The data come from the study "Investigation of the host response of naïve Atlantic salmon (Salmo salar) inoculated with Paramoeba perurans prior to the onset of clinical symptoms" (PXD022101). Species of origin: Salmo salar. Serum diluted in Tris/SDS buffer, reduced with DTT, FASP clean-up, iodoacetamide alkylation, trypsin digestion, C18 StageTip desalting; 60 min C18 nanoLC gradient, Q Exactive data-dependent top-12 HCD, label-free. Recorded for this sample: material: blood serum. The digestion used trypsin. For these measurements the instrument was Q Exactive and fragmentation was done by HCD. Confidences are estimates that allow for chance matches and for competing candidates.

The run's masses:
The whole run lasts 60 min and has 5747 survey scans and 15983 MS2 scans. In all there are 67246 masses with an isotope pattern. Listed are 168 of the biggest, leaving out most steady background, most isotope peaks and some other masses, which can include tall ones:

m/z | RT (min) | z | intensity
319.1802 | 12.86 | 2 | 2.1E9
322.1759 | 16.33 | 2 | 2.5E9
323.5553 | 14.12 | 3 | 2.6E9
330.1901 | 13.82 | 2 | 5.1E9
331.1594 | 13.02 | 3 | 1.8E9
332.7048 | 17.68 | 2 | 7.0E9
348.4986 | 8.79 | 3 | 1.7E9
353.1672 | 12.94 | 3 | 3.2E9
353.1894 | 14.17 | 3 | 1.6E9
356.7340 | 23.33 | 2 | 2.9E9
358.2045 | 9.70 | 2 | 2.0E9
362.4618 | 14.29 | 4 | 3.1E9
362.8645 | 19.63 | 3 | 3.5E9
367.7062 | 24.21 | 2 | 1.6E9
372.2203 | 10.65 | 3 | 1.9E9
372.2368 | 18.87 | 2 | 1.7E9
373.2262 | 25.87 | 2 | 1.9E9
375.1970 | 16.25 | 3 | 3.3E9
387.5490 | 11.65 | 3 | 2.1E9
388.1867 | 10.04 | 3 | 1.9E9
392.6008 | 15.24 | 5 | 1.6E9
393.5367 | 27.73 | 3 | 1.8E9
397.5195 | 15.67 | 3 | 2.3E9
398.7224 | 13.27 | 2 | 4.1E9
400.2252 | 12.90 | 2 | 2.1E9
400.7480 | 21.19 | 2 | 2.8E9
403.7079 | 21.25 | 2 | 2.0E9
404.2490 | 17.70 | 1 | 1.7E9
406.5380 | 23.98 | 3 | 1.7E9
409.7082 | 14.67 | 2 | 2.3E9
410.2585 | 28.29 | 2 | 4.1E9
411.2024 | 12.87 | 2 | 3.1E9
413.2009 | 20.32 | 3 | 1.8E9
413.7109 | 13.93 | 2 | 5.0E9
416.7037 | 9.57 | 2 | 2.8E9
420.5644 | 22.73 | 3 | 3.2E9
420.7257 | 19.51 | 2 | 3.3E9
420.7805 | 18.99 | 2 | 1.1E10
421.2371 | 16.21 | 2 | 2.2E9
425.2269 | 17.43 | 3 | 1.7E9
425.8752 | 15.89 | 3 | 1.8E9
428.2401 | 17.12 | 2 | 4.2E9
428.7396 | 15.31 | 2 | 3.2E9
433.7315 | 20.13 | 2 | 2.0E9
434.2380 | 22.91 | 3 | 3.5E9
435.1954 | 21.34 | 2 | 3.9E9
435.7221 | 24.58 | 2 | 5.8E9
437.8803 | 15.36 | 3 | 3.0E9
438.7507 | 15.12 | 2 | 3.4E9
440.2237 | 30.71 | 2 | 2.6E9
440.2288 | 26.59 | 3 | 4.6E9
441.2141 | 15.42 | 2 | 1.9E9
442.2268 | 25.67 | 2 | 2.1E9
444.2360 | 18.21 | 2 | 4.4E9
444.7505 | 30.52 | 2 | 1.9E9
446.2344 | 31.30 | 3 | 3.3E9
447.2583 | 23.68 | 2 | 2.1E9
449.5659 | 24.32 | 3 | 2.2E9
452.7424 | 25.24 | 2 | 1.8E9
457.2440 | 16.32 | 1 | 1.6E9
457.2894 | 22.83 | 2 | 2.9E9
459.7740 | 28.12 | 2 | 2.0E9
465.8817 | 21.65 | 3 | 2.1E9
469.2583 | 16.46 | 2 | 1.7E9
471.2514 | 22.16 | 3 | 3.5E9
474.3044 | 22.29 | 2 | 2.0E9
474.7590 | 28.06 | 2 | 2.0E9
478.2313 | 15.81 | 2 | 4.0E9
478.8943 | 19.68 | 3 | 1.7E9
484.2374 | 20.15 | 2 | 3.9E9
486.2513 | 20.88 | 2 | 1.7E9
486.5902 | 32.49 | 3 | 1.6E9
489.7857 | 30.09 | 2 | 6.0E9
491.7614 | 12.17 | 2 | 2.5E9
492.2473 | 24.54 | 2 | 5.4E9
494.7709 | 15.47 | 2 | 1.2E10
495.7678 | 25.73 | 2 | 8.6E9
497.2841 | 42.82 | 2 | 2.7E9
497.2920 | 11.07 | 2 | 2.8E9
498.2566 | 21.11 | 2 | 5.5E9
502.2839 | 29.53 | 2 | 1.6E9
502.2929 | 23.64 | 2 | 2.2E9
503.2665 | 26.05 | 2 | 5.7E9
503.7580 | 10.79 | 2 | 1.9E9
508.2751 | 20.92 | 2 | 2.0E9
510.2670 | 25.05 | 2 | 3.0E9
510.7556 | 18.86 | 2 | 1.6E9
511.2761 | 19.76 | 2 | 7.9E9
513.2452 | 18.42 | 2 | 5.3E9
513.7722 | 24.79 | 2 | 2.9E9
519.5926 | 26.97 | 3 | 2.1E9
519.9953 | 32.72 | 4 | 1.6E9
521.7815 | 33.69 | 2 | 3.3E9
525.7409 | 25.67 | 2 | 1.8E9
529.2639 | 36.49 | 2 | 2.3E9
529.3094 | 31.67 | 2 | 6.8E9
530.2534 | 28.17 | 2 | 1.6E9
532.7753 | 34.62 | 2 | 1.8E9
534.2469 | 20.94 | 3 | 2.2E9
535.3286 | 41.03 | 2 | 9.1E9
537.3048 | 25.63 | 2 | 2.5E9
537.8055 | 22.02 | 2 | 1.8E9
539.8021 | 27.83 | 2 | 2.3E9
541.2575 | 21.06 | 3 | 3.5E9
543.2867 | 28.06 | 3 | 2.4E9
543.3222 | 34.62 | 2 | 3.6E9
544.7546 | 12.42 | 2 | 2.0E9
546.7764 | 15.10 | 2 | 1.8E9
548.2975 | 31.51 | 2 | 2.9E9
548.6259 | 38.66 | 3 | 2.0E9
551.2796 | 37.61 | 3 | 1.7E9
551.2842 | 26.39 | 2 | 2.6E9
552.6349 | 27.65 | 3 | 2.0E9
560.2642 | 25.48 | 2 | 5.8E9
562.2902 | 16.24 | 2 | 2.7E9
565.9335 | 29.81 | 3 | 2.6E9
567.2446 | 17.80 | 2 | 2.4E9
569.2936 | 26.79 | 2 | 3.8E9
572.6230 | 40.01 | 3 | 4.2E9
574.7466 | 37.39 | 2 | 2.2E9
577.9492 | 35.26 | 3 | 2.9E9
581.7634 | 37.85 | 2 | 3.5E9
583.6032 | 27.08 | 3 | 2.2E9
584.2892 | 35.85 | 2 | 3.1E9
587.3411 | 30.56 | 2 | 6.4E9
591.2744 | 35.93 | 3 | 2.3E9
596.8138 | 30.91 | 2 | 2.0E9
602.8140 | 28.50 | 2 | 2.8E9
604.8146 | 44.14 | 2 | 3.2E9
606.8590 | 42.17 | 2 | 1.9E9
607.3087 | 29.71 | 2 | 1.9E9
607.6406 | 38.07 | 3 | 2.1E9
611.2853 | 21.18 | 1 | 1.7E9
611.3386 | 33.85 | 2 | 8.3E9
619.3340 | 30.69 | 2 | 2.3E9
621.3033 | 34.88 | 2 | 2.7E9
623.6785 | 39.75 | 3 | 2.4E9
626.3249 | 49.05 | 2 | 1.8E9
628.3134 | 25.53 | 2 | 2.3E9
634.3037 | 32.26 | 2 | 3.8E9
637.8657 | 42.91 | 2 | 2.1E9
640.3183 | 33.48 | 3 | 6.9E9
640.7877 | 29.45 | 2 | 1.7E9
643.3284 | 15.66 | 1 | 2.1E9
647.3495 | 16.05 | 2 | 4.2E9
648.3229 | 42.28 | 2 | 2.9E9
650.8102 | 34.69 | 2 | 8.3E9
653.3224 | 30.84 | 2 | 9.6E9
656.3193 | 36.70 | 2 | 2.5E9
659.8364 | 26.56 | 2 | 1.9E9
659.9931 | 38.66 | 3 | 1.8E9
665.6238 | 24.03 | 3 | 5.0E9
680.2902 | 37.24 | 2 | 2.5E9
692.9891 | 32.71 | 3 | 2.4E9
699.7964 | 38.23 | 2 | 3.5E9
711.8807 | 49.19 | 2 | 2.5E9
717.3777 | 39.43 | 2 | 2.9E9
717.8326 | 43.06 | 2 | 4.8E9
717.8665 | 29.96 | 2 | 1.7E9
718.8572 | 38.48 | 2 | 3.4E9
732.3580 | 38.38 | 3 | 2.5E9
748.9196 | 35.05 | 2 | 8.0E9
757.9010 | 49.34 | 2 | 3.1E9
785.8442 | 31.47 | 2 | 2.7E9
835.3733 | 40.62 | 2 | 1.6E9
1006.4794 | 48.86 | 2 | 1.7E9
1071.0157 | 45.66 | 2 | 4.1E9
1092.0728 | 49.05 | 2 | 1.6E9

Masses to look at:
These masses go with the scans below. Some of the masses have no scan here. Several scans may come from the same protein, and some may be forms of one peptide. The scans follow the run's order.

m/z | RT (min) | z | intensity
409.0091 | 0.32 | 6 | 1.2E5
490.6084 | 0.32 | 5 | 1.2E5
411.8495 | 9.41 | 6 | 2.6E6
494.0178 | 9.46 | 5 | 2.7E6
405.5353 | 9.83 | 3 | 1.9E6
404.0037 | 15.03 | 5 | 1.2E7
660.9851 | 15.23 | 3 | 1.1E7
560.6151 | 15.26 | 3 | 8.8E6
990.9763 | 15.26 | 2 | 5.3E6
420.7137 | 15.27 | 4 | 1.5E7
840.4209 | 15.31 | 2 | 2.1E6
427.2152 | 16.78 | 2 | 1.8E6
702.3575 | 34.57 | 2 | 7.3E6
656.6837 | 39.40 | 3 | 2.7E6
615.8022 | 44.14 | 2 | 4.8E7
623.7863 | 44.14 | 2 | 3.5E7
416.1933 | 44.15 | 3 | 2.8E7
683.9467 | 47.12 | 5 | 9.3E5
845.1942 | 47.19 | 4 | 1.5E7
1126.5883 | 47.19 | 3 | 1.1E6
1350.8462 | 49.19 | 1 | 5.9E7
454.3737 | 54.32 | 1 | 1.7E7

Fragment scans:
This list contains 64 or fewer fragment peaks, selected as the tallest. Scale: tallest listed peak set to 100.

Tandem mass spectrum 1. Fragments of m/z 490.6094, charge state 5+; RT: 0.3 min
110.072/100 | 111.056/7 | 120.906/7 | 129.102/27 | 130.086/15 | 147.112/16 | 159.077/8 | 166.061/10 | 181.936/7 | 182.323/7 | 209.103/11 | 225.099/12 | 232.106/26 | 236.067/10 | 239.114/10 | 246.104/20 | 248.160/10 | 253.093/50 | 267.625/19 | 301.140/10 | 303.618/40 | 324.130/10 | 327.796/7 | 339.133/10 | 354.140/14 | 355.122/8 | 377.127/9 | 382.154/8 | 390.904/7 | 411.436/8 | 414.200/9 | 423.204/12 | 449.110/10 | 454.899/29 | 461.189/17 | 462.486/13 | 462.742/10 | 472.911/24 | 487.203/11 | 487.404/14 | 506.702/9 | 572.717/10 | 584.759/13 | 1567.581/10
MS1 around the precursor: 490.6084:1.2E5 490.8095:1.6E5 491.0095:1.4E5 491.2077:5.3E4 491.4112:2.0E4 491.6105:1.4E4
Leading candidate: DHTHDASGAHDHAHDHAHDHTK
Certainty: 0.90
Peaks accounted for: 110.072 = immonium H | 253.093 = b2 | 303.618 = b5 2+ | 129.102 = y1-H2O | 246.104 = b4 2+ | 461.189 = internal AHDH | 147.112 = y1 | 130.086 = y1-NH3 | 487.404 = parent-NH3 5+ 13C | 354.140 = b3 | 584.759 = y10 2+ | 225.099 = a2 | 423.204 = y7 2+ | 209.103 = internal AH | 487.203 = parent-NH3 5+ | 324.130 = internal HDA | 339.133 = b6 2+ | 248.160 = y2 | 239.114 = internal HT | 572.717 = b11 2+ | 414.200 = y7-H2O 2+ | 159.077 = internal AS | 382.154 = b11 3+

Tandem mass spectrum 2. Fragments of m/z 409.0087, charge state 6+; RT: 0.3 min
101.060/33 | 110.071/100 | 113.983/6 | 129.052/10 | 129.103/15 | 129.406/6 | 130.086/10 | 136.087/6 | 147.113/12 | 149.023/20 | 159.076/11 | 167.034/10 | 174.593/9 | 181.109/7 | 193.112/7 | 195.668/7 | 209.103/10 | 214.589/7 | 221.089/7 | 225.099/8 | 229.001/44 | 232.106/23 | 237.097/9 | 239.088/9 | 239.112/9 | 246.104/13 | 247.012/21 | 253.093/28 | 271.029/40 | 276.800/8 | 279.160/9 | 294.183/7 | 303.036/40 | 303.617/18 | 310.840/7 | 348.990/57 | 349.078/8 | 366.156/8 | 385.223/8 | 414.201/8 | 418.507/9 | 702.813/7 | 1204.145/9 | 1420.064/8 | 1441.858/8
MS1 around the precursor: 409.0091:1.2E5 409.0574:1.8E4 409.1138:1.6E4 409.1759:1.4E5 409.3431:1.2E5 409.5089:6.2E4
The same neutral mass as scan 1, in a different charge state and at about the same time. Shared peaks include that scan's b2, b4 2+, b5 2+ and y1.
Leading candidate: DHTHDASGAHDHAHDHAHDHTK
Certainty: 0.60
Peaks accounted for: 110.071 = immonium H | 253.093 = b2 | 303.617 = b5 2+ | 129.103 = y1-H2O | 246.104 = b4 2+ | 147.113 = y1 | 130.086 = y1-NH3 | 237.097 = b4-H2O 2+ | 385.223 = y3 | 225.099 = a2 | 414.201 = y7-H2O 2+ | 193.112 = y3 2+

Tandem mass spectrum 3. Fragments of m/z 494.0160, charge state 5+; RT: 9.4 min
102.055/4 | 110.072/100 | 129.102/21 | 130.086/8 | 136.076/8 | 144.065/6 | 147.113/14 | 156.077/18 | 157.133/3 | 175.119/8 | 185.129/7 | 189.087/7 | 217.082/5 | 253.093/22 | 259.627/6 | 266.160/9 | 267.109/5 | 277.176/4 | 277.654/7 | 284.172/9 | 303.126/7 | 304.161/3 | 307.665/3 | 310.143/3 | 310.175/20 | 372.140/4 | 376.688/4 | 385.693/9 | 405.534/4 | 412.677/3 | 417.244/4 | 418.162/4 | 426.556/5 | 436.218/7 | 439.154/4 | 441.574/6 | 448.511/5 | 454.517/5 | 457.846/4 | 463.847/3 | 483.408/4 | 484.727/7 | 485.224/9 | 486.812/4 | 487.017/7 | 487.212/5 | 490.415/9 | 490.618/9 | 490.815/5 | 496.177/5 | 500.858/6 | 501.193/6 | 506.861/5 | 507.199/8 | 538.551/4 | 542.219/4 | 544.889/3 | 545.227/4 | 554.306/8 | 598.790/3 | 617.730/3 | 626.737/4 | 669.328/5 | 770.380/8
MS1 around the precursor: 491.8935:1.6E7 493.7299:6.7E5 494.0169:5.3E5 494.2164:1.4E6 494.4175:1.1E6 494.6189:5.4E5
Leading candidate: HDGEGHTHEHDHELALDHDHK
Certainty: 0.90
Peaks accounted for: 110.072 = immonium H | 253.093 = b2 | 129.102 = y1-H2O | 147.113 = y1 | 284.172 = y2 | 490.415 = parent-H2O 5+ | 266.160 = y2-H2O | 490.618 = parent-H2O 5+ 13C | 507.199 = b13 3+ 13C | 130.086 = y1-NH3 | 185.129 = internal LA | 259.627 = y4-H2O 2+ | 506.861 = b13 3+ | 490.815 = parent-H2O 5+ 13C2 | 496.177 = b5 | 267.109 = internal HE | 418.162 = b11 3+ | 439.154 = b4 | 626.737 = b11 2+ | 405.534 = y10 3+ | 102.055 = immonium E | 617.730 = b11-H2O 2+ | 463.847 = b12 3+ | 157.133 = internal LA-CO | 598.790 = y10-H2O 2+

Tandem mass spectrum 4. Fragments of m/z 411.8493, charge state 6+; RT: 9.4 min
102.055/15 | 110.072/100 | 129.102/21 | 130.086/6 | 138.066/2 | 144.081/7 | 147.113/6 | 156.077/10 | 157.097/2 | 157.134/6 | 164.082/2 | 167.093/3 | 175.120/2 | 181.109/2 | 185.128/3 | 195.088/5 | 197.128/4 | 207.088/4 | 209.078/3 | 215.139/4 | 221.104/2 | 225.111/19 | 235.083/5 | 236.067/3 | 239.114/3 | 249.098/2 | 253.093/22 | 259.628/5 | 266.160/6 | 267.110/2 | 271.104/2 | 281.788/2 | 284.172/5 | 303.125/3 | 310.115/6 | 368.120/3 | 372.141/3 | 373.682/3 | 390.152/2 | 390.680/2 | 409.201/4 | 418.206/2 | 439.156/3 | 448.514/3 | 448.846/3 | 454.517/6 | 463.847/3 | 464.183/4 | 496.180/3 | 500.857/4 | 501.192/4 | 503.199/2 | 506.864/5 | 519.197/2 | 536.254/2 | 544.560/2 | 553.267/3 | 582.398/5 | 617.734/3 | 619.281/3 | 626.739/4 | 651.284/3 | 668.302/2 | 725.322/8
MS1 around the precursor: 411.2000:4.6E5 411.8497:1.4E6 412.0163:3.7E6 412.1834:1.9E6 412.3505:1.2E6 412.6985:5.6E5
The same neutral mass as scan 3, in a different charge state and at about the same time. Shared peaks include that scan's b2, b4, b5, b11 2+, b12 3+, b13 3+, y1 and y2.
Leading candidate: HDGEGHTHEHDHELALDHDHK
Certainty: 0.99
Peaks accounted for: 110.072 = immonium H | 253.093 = b2 | 129.102 = y1-H2O | 102.055 = immonium E | 725.322 = y12-NH3 2+ | 310.115 = b3 | 157.134 = internal LA-CO | 130.086 = y1-NH3 | 266.160 = y2-H2O | 147.113 = y1 | 284.172 = y2 | 235.083 = b2-H2O | 259.628 = y4-H2O 2+ | 506.864 = b13 3+ | 195.088 = internal GH | 464.183 = b12 3+ 13C | 409.201 = y7-H2O 2+ | 626.739 = b11 2+ | 373.682 = y6-H2O 2+ | 368.120 = internal DHD | 496.180 = b5 | 439.156 = b4 | 617.734 = b11-H2O 2+ | 239.114 = internal HT | 651.284 = y5 | 463.847 = b12 3+ | 185.128 = internal LA | 167.093 = internal GH-CO | 418.206 = y7 2+ | 267.110 = internal HE | 544.560 = b14 3+ | 519.197 = internal HEHD | 390.152 = internal HDH | 249.098 = internal HE-H2O | 536.254 = y4 | 221.104 = internal HT-H2O

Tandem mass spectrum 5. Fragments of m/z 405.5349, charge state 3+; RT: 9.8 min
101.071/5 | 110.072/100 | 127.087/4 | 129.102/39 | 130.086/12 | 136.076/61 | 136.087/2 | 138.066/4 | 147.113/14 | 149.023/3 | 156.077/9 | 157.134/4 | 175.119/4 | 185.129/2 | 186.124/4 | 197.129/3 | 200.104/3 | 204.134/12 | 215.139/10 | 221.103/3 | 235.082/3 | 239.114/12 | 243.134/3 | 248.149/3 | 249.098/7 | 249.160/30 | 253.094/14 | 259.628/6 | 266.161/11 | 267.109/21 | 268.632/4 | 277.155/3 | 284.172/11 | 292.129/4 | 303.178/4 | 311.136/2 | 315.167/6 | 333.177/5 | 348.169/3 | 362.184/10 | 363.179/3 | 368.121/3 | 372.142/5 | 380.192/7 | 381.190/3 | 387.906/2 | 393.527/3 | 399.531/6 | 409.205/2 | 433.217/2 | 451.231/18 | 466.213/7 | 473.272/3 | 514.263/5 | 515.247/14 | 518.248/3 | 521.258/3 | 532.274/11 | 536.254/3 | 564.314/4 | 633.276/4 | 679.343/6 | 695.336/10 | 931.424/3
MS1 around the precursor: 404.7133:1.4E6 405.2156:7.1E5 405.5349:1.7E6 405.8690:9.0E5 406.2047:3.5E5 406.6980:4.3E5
Compared with scan 4, the neutral mass is about 1251.47 Da lighter. Shared peaks include scan 4's y1, y2 and y4.
Leading candidate: HELALDHDHK
Certainty: 0.99
Peaks accounted for: 110.072 = immonium H | 129.102 = y1-H2O | 267.109 = b2 | 451.231 = b4 | 147.113 = y1 | 253.094 = internal DH | 130.086 = y1-NH3 | 239.114 = a2 | 284.172 = y2 | 266.161 = y2-H2O | 362.184 = b3-H2O | 215.139 = internal EL-CO | 380.192 = b3 | 249.098 = b2-H2O | 466.213 = b8 2+ | 679.343 = b6 | 259.628 = y4-H2O 2+ | 399.531 = parent-H2O 3+ | 157.134 = internal LA-CO | 564.314 = b5 | 268.632 = y4 2+ | 633.276 = y5-H2O | 536.254 = y4 | 243.134 = internal EL | 368.121 = internal DHD | 200.104 = y3 2+ | 381.190 = y3-H2O | 518.248 = y4-H2O | 931.424 = b8 | 185.129 = internal LA | 433.217 = b4-H2O | 409.205 = y7-H2O 2+

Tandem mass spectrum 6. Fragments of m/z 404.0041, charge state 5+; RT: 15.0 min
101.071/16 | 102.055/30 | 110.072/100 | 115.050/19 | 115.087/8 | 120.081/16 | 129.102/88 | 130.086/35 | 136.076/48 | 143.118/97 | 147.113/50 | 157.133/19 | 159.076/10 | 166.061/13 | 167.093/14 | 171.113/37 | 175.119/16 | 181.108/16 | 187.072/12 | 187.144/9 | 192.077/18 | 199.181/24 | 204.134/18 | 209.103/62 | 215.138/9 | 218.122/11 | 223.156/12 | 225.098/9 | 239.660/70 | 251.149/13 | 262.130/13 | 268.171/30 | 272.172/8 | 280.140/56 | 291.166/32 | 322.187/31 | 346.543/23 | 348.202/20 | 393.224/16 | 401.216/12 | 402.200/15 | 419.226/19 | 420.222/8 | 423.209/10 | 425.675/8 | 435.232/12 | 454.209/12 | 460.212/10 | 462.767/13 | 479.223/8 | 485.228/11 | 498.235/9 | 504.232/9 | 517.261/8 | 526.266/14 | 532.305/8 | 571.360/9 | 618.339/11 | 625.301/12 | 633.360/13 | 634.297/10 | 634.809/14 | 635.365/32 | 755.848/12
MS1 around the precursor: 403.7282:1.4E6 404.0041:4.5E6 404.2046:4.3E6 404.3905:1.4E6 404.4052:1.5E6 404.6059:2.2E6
Leading candidate: AAHLLGGETDHSH(cam)TLQSGK
Certainty: 0.35
Next best: AAHLLGGETDH(cam)SHTLQSGK 0.35
Peaks accounted for (top candidate): 110.072 = immonium H | 129.102 = y1-H2O | 280.140 = b3 | 147.113 = y1 | 130.086 = y1-NH3 | 291.166 = y3 | 322.187 = internal AHL | 102.055 = immonium E | 419.226 = y4 | 204.134 = y2 | 393.224 = b4 | 101.071 = immonium Q | 402.200 = y4-NH3 | 526.266 = y9 2+ | 633.360 = y6 | 262.130 = b3-H2O | 625.301 = y17 3+ | 755.848 = y14 2+ | 401.216 = y4-H2O | 485.228 = y13 3+ | 634.297 = y11 2+ | 423.209 = y11 3+ | 504.232 = y14 3+ | 532.305 = y5 | 517.261 = y9-H2O 2+ | 115.087 = a2

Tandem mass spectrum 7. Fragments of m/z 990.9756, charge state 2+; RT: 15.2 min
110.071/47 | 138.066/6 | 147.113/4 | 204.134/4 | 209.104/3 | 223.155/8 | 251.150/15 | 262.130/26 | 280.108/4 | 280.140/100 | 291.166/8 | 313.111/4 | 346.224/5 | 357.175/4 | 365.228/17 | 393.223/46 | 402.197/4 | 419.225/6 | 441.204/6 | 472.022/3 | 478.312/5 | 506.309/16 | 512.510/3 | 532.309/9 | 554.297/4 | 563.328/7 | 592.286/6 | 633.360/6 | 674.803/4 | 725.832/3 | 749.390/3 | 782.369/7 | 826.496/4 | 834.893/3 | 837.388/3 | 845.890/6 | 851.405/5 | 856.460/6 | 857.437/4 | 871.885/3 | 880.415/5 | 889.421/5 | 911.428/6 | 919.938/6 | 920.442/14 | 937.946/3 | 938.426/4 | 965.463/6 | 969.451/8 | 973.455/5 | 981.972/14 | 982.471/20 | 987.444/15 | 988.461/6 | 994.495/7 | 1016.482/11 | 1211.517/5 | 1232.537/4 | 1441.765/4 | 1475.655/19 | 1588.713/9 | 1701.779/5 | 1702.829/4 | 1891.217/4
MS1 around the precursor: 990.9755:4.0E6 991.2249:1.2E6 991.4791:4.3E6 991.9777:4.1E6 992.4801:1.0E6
Leading candidate: AAHLLGGETDHSHTLQSGK, carrying a sodium ion in place of a proton (+21.982 Da) at an undetermined site
Certainty: 0.90
Peaks accounted for: 280.140 = b3 | 110.071 = immonium H | 393.223 = b4 | 262.130 = b3-H2O | 982.471 = parent-NH3 2+ | 1475.655 = y14 | 365.228 = a4 | 506.309 = b5 | 987.444 = b10 | 251.150 = internal HL | 981.972 = parent-H2O 2+ | 532.309 = y5 | 1588.713 = y15 | 969.451 = b10-H2O | 223.155 = internal HL-CO | 291.166 = y3 | 994.495 = y9 | 563.328 = b6 | 845.890 = b16 2+ | 419.225 = y4 | 919.938 = y17 2+ | 911.428 = y17-NH3 2+ | 633.360 = y6 | 880.415 = b17-H2O 2+ | 478.312 = a5 | 889.421 = b17 2+ | 851.405 = y16 2+ | 674.803 = b13 2+ | 857.437 = y8 | 357.175 = internal LGGE | 402.197 = y4-NH3 | 204.134 = y2 | 147.113 = y1 | 749.390 = b8 | 837.388 = b16-NH3 2+ | 209.104 = internal AH

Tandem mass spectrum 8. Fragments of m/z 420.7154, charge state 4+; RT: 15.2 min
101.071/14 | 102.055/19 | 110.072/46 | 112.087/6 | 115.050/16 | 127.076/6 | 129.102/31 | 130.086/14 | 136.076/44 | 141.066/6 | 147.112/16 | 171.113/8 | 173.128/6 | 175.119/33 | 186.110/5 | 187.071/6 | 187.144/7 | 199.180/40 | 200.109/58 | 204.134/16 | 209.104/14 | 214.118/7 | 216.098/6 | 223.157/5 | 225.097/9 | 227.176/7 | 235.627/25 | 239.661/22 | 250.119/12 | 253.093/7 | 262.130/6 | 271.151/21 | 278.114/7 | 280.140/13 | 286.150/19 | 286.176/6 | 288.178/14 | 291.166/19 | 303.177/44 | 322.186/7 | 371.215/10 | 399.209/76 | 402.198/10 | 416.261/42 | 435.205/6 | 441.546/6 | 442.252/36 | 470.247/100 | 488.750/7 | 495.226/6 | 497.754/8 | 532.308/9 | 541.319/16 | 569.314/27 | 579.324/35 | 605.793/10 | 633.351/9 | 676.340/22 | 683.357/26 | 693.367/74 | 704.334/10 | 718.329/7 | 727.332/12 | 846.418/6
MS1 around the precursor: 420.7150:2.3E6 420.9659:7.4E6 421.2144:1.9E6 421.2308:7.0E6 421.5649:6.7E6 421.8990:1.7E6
Compared with scan 7, the neutral mass is about 301.10 Da lighter. The two peak together, so the shorter may have broken off the longer in the ion source. Recurring here: scan 7's y1, y2, y3, y5 and y6.
Leading candidate: LLGGETDHSHTLQSGK
Certainty: 0.95
Peaks accounted for: 110.072 = immonium H | 199.180 = a2 | 129.102 = y1-H2O | 102.055 = immonium E | 291.166 = y3 | 204.134 = y2 | 147.112 = y1 | 101.071 = immonium Q | 130.086 = y1-NH3 | 727.332 = y14 2+ | 402.198 = y4-NH3 | 605.793 = y11 2+ | 633.351 = y6 | 532.308 = y5 | 497.754 = y9 2+ | 488.750 = y9-H2O 2+ | 227.176 = b2 | 718.329 = y14-H2O 2+

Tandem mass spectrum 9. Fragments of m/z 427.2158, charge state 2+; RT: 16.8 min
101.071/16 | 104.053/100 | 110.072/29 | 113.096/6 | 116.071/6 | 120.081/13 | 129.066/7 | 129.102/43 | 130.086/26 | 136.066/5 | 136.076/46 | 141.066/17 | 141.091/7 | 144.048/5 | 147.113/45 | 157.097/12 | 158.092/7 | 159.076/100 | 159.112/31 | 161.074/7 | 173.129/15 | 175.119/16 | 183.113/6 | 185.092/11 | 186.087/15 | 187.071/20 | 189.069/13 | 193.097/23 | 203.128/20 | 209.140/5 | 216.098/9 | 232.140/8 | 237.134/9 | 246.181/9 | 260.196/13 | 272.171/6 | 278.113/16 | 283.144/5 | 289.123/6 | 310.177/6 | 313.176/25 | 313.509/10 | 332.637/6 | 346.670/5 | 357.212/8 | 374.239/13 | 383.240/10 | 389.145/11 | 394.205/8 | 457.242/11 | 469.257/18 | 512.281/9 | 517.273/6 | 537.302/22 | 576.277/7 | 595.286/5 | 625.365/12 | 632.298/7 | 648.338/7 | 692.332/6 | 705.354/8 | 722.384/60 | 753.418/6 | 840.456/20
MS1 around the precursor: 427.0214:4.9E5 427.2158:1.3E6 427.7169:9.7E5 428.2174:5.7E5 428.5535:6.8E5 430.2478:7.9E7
Leading candidate: MGQYNLK
Certainty: 0.99
Peaks accounted for: 104.053 = immonium M | 722.384 = y6 | 136.076 = immonium Y | 147.113 = y1 | 129.102 = y1-H2O | 130.086 = y1-NH3 | 537.302 = y4 | 101.071 = immonium Q | 189.069 = b2 | 374.239 = y3 | 260.196 = y2 | 357.212 = y3-NH3 | 705.354 = y6-NH3 | 161.074 = a2 | 648.338 = y5-NH3

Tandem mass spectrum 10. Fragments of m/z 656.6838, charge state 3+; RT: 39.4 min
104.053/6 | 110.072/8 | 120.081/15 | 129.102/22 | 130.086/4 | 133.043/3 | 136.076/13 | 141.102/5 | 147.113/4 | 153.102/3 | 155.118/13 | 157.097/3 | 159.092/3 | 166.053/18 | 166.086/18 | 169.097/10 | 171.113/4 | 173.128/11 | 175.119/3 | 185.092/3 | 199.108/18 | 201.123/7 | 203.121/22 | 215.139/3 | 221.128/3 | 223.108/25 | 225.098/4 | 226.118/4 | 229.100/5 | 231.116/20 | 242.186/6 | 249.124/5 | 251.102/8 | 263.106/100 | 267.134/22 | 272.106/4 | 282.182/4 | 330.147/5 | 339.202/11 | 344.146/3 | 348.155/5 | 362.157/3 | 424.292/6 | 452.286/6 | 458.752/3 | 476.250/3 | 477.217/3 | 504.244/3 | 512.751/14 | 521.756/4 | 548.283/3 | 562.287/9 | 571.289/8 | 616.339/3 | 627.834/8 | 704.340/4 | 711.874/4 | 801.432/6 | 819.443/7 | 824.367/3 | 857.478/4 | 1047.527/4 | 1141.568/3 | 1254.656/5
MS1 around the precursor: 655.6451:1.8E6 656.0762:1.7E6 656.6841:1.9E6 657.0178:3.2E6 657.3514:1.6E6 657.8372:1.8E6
Leading candidate: SHHPPQGTVTVLPALGLPM(ox)
Certainty: 0.85
Peaks accounted for: 263.106 = y2 | 166.053 = y1 | 199.108 = y2-CH4SO | 512.751 = b10-H2O 2+ | 339.202 = internal PALG | 562.287 = b11-H2O 2+ | 571.289 = b11 2+ | 627.834 = b12 2+ | 110.072 = immonium H | 104.053 = immonium M | 452.286 = internal PALGL | 1254.656 = b12 | 282.182 = internal LPA | 225.098 = b2 | 521.756 = b10 2+ | 711.874 = b14 2+ | 344.146 = b3-H2O | 362.157 = b3 | 1141.568 = b11

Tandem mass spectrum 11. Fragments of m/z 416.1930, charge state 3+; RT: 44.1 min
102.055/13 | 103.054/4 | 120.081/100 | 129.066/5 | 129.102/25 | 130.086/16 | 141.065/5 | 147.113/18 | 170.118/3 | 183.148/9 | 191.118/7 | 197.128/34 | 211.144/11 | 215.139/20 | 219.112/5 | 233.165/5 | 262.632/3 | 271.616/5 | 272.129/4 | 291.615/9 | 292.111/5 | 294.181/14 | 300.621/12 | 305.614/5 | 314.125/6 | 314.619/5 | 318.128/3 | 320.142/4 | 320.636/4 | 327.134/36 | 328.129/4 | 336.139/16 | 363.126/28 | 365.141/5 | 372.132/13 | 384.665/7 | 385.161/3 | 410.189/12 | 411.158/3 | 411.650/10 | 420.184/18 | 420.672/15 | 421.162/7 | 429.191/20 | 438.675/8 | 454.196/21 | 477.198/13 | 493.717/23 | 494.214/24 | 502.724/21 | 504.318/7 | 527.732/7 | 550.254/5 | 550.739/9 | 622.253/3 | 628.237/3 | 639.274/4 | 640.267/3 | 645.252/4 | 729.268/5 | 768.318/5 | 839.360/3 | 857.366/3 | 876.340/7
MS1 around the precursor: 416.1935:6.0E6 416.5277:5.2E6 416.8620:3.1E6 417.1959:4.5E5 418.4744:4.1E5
Leading candidate: ELFAEDPLFK with a calcium ion in place of two protons (+37.947 Da); the site is not settled
Certainty: 0.90
Peaks accounted for: 120.081 = immonium F | 129.102 = y1-H2O | 494.214 = y8-NH3 2+ | 493.717 = y8-H2O 2+ | 502.724 = y8 2+ | 215.139 = a2 | 429.191 = y7 2+ | 420.184 = y7-H2O 2+ | 147.113 = y1 | 130.086 = y1-NH3 | 420.672 = y7-NH3 2+ | 294.181 = y2 | 102.055 = a1 | 410.189 = parent-H2O 3+ | 211.144 = internal PL | 183.148 = internal PL-CO | 504.318 = y4 | 191.118 = internal FA-CO | 384.665 = y6-H2O 2+ | 219.112 = internal FA | 768.318 = y6-H2O | 857.366 = y7 | 839.360 = y7-H2O | 385.161 = y6-NH3 2+

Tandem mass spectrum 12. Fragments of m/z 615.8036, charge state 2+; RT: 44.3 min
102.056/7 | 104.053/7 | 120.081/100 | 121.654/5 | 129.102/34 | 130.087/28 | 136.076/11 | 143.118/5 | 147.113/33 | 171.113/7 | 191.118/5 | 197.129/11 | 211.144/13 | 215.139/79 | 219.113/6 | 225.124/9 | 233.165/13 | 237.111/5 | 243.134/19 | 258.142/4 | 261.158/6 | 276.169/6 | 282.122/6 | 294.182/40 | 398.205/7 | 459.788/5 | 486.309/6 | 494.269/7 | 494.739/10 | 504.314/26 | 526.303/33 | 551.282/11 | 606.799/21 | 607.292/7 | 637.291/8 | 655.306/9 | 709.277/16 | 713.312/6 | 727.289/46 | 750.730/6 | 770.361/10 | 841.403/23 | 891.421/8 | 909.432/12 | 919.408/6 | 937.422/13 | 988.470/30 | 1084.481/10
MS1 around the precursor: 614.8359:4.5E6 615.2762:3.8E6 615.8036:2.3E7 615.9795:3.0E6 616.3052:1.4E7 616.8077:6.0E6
Relative to scan 11, this peptide measures about 15.96 Da lighter. Shared peaks include scan 11's y1, y2 and y4. Moved by the same mass, divided by the ion's charge: that scan's y7 to 841.403, y8 2+ to 494.739.
Leading candidate: ELFAEDPLFK plus a sodium ion in place of a proton (+21.982 Da), site not determined
Certainty: 0.90
Peaks accounted for: 120.081 = immonium F | 215.139 = a2 | 727.289 = b6 | 294.182 = y2 | 129.102 = y1-H2O | 147.113 = y1 | 988.470 = y8 | 130.087 = y1-NH3 | 504.314 = y4 | 841.403 = y7 | 606.799 = parent-H2O 2+ | 243.134 = b2 | 709.277 = b6-H2O | 211.144 = internal PL | 233.165 = internal LF-CO | 937.422 = b8 | 909.432 = a8 | 551.282 = y9 2+ | 1084.481 = b9 | 770.361 = y6 | 494.739 = y8 2+ | 225.124 = b2-H2O | 102.056 = a1 | 607.292 = parent-NH3 2+ | 919.408 = b8-H2O | 261.158 = internal LF | 486.309 = y4-H2O | 276.169 = y2-H2O | 219.113 = internal FA | 191.118 = internal FA-CO

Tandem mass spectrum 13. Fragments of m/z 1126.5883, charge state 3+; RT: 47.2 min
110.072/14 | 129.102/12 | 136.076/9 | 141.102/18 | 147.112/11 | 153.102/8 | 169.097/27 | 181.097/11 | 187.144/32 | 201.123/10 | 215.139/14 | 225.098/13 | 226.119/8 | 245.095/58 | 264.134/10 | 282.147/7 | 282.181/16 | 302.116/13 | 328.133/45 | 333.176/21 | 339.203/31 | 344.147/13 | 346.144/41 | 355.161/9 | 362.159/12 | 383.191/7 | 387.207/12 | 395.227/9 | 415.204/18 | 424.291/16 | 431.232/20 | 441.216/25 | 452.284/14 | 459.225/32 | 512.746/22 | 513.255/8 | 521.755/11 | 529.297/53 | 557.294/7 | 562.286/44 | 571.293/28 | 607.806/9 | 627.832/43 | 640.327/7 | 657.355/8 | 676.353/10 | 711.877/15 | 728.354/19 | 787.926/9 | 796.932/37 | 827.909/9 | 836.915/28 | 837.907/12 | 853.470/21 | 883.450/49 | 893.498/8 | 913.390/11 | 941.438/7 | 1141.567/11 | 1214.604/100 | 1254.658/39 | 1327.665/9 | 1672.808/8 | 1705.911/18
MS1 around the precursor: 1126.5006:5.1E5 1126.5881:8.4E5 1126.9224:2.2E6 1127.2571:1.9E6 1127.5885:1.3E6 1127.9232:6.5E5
Compared with scan 10, the neutral mass is about 1409.71 Da heavier. Recurring here: that scan's b2, b3, b10 2+, b11, b11 2+, b12, b12 2+ and b14 2+. Shifted by that mass: scan 10's y2 to 1672.808 (y15 here).
Leading candidate: SHHPPQGTVTVLPALGLPM(ox)TLPSFPEQPVGEK
Certainty: 0.99
Peaks accounted for: 1214.604 = y11 | 245.095 = internal PM(ox) | 529.297 = y5 | 883.450 = y8 | 328.133 = internal PM(ox)T-H2O | 562.286 = b11-H2O 2+ | 627.832 = b12 2+ | 346.144 = internal PM(ox)T | 1254.658 = b12 | 796.932 = b16 2+ | 187.144 = internal TL-CO | 459.225 = internal LPM(ox)T | 339.203 = internal PALG | 836.915 = y15 2+ | 571.293 = b11 2+ | 169.097 = internal PA | 512.746 = b10-H2O 2+ | 853.470 = b17 2+ | 333.176 = y3 | 141.102 = internal PA-CO | 282.181 = internal LPA | 711.877 = b14 2+ | 110.072 = immonium H | 452.284 = internal PALGL | 215.139 = internal TL | 225.098 = b2 | 344.147 = b3-H2O | 362.159 = b3 | 129.102 = y1-H2O | 521.755 = b10 2+ | 1141.567 = b11 | 147.112 = y1 | 676.353 = b13 2+ | 201.123 = internal TV | 827.909 = y15-H2O 2+ | 607.806 = y11 2+ | 787.926 = b16-H2O 2+ | 355.161 = internal PEQ | 1672.808 = y15 | 226.119 = internal PQ | 657.355 = y6 | 383.191 = internal PVGE | 640.327 = y6-NH3

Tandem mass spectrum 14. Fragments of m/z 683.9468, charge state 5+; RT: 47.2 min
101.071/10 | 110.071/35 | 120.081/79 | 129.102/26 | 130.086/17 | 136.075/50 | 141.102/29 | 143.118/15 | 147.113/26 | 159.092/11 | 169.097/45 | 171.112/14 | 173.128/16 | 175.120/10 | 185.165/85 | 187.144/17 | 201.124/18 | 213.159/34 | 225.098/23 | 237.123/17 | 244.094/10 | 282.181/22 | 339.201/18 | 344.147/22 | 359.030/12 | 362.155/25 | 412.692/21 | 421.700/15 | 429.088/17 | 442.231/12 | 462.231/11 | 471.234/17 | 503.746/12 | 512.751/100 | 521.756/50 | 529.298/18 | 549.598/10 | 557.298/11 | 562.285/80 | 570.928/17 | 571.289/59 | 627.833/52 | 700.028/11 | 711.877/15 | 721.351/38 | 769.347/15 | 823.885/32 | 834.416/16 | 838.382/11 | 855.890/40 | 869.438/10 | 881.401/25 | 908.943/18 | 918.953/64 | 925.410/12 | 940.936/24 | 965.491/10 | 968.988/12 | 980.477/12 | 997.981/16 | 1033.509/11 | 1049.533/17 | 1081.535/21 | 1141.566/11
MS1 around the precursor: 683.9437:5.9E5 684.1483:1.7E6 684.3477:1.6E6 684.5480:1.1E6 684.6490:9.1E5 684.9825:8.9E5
Leading candidate: SHHPPQGTVTVLPALGLPM(ox)TLPSFPEQPVGEK, carrying a potassium ion in place of a proton (+37.956 Da) at an undetermined site
Certainty: 0.30
Peaks accounted for: 512.751 = b10-H2O 2+ | 185.165 = internal VL-CO | 562.285 = b11-H2O 2+ | 120.081 = immonium F | 571.289 = b11 2+ | 627.833 = b12 2+ | 521.756 = b10 2+ | 169.097 = internal PA | 855.890 = y15 2+ | 110.071 = immonium H | 213.159 = internal VL | 141.102 = internal PA-CO | 129.102 = y1-H2O | 147.113 = y1 | 362.155 = b3 | 940.936 = y17 2+ | 225.098 = b2 | 282.181 = internal LPA | 344.147 = b3-H2O | 1081.535 = y20 2+ | 412.692 = b8-H2O 2+ | 908.943 = y17-CH4SO 2+ | 529.298 = y5 | 339.201 = internal PALG | 201.124 = internal TV | 1049.533 = y20-CH4SO 2+ | 471.234 = b9 2+ | 130.086 = y1-NH3 | 173.128 = internal TV-CO | 711.877 = b14 2+ | 143.118 = internal LG-CO | 421.700 = b8 2+ | 171.112 = internal LG | 1141.566 = b11 | 462.231 = b9-H2O 2+ | 101.071 = immonium Q

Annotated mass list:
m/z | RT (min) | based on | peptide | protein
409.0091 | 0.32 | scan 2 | DHTHDASGAHDHAHDHAHDHTK (uncertain) | fetub, if the peptide is right
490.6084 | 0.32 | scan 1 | DHTHDASGAHDHAHDHAHDHTK | fetub
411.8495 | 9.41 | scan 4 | HDGEGHTHEHDHELALDHDHK | fetub
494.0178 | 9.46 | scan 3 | HDGEGHTHEHDHELALDHDHK | fetub
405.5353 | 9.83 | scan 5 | HELALDHDHK | fetub
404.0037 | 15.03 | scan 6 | AAHLLGGETDHSH(cam)TLQSGK (only a guess) | fetub, if the peptide is right
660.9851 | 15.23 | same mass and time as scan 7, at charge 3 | AAHLLGGETDHSHTLQSGK with a sodium ion in place of a proton (+21.982 Da); the site is not settled | fetub
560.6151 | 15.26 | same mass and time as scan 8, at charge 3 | LLGGETDHSHTLQSGK | fetub
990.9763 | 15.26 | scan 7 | AAHLLGGETDHSHTLQSGK, carrying a sodium ion in place of a proton (+21.982 Da) at an undetermined site | fetub
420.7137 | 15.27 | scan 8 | LLGGETDHSHTLQSGK | fetub
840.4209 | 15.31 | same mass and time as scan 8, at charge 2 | LLGGETDHSHTLQSGK | fetub
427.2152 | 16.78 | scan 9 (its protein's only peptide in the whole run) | MGQYNLK | Insulin-like growth factor-binding protein 2-A (A0ABM3D4X9) (rests on one peptide)
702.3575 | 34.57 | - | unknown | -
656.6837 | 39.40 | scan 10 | SHHPPQGTVTVLPALGLPM(ox) | fetub
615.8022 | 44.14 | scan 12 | ELFAEDPLFK + a sodium ion in place of a proton (+21.982 Da) (site open) | fetub
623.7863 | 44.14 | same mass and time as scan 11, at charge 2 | ELFAEDPLFK plus a calcium ion in place of two protons (+37.947 Da), site not determined | fetub
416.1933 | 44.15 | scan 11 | ELFAEDPLFK, carrying a calcium ion in place of two protons (+37.947 Da) at an undetermined site | fetub
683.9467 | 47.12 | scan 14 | SHHPPQGTVTVLPALGLPM(ox)TLPSFPEQPVGEK and a potassium ion in place of a proton (+37.956 Da), position not fixed by the fragments (only a guess) | fetub, if the peptide is right
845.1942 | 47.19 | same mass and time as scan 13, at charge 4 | SHHPPQGTVTVLPALGLPM(ox)TLPSFPEQPVGEK | fetub
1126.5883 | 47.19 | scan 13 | SHHPPQGTVTVLPALGLPM(ox)TLPSFPEQPVGEK | fetub
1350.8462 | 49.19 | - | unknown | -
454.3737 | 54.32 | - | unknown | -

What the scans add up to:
- Scans 1, 3, 4, 5, 7, 8, 10, 11, 12 and 13: 8 peptides of Fetuin B (fetub, A0A1S3KK24). These scans cover residues 265-283, 287-308, 386-406, 428-459 and 503-512 of its 515 residues. Scans 2, 6 and 14 may belong here too.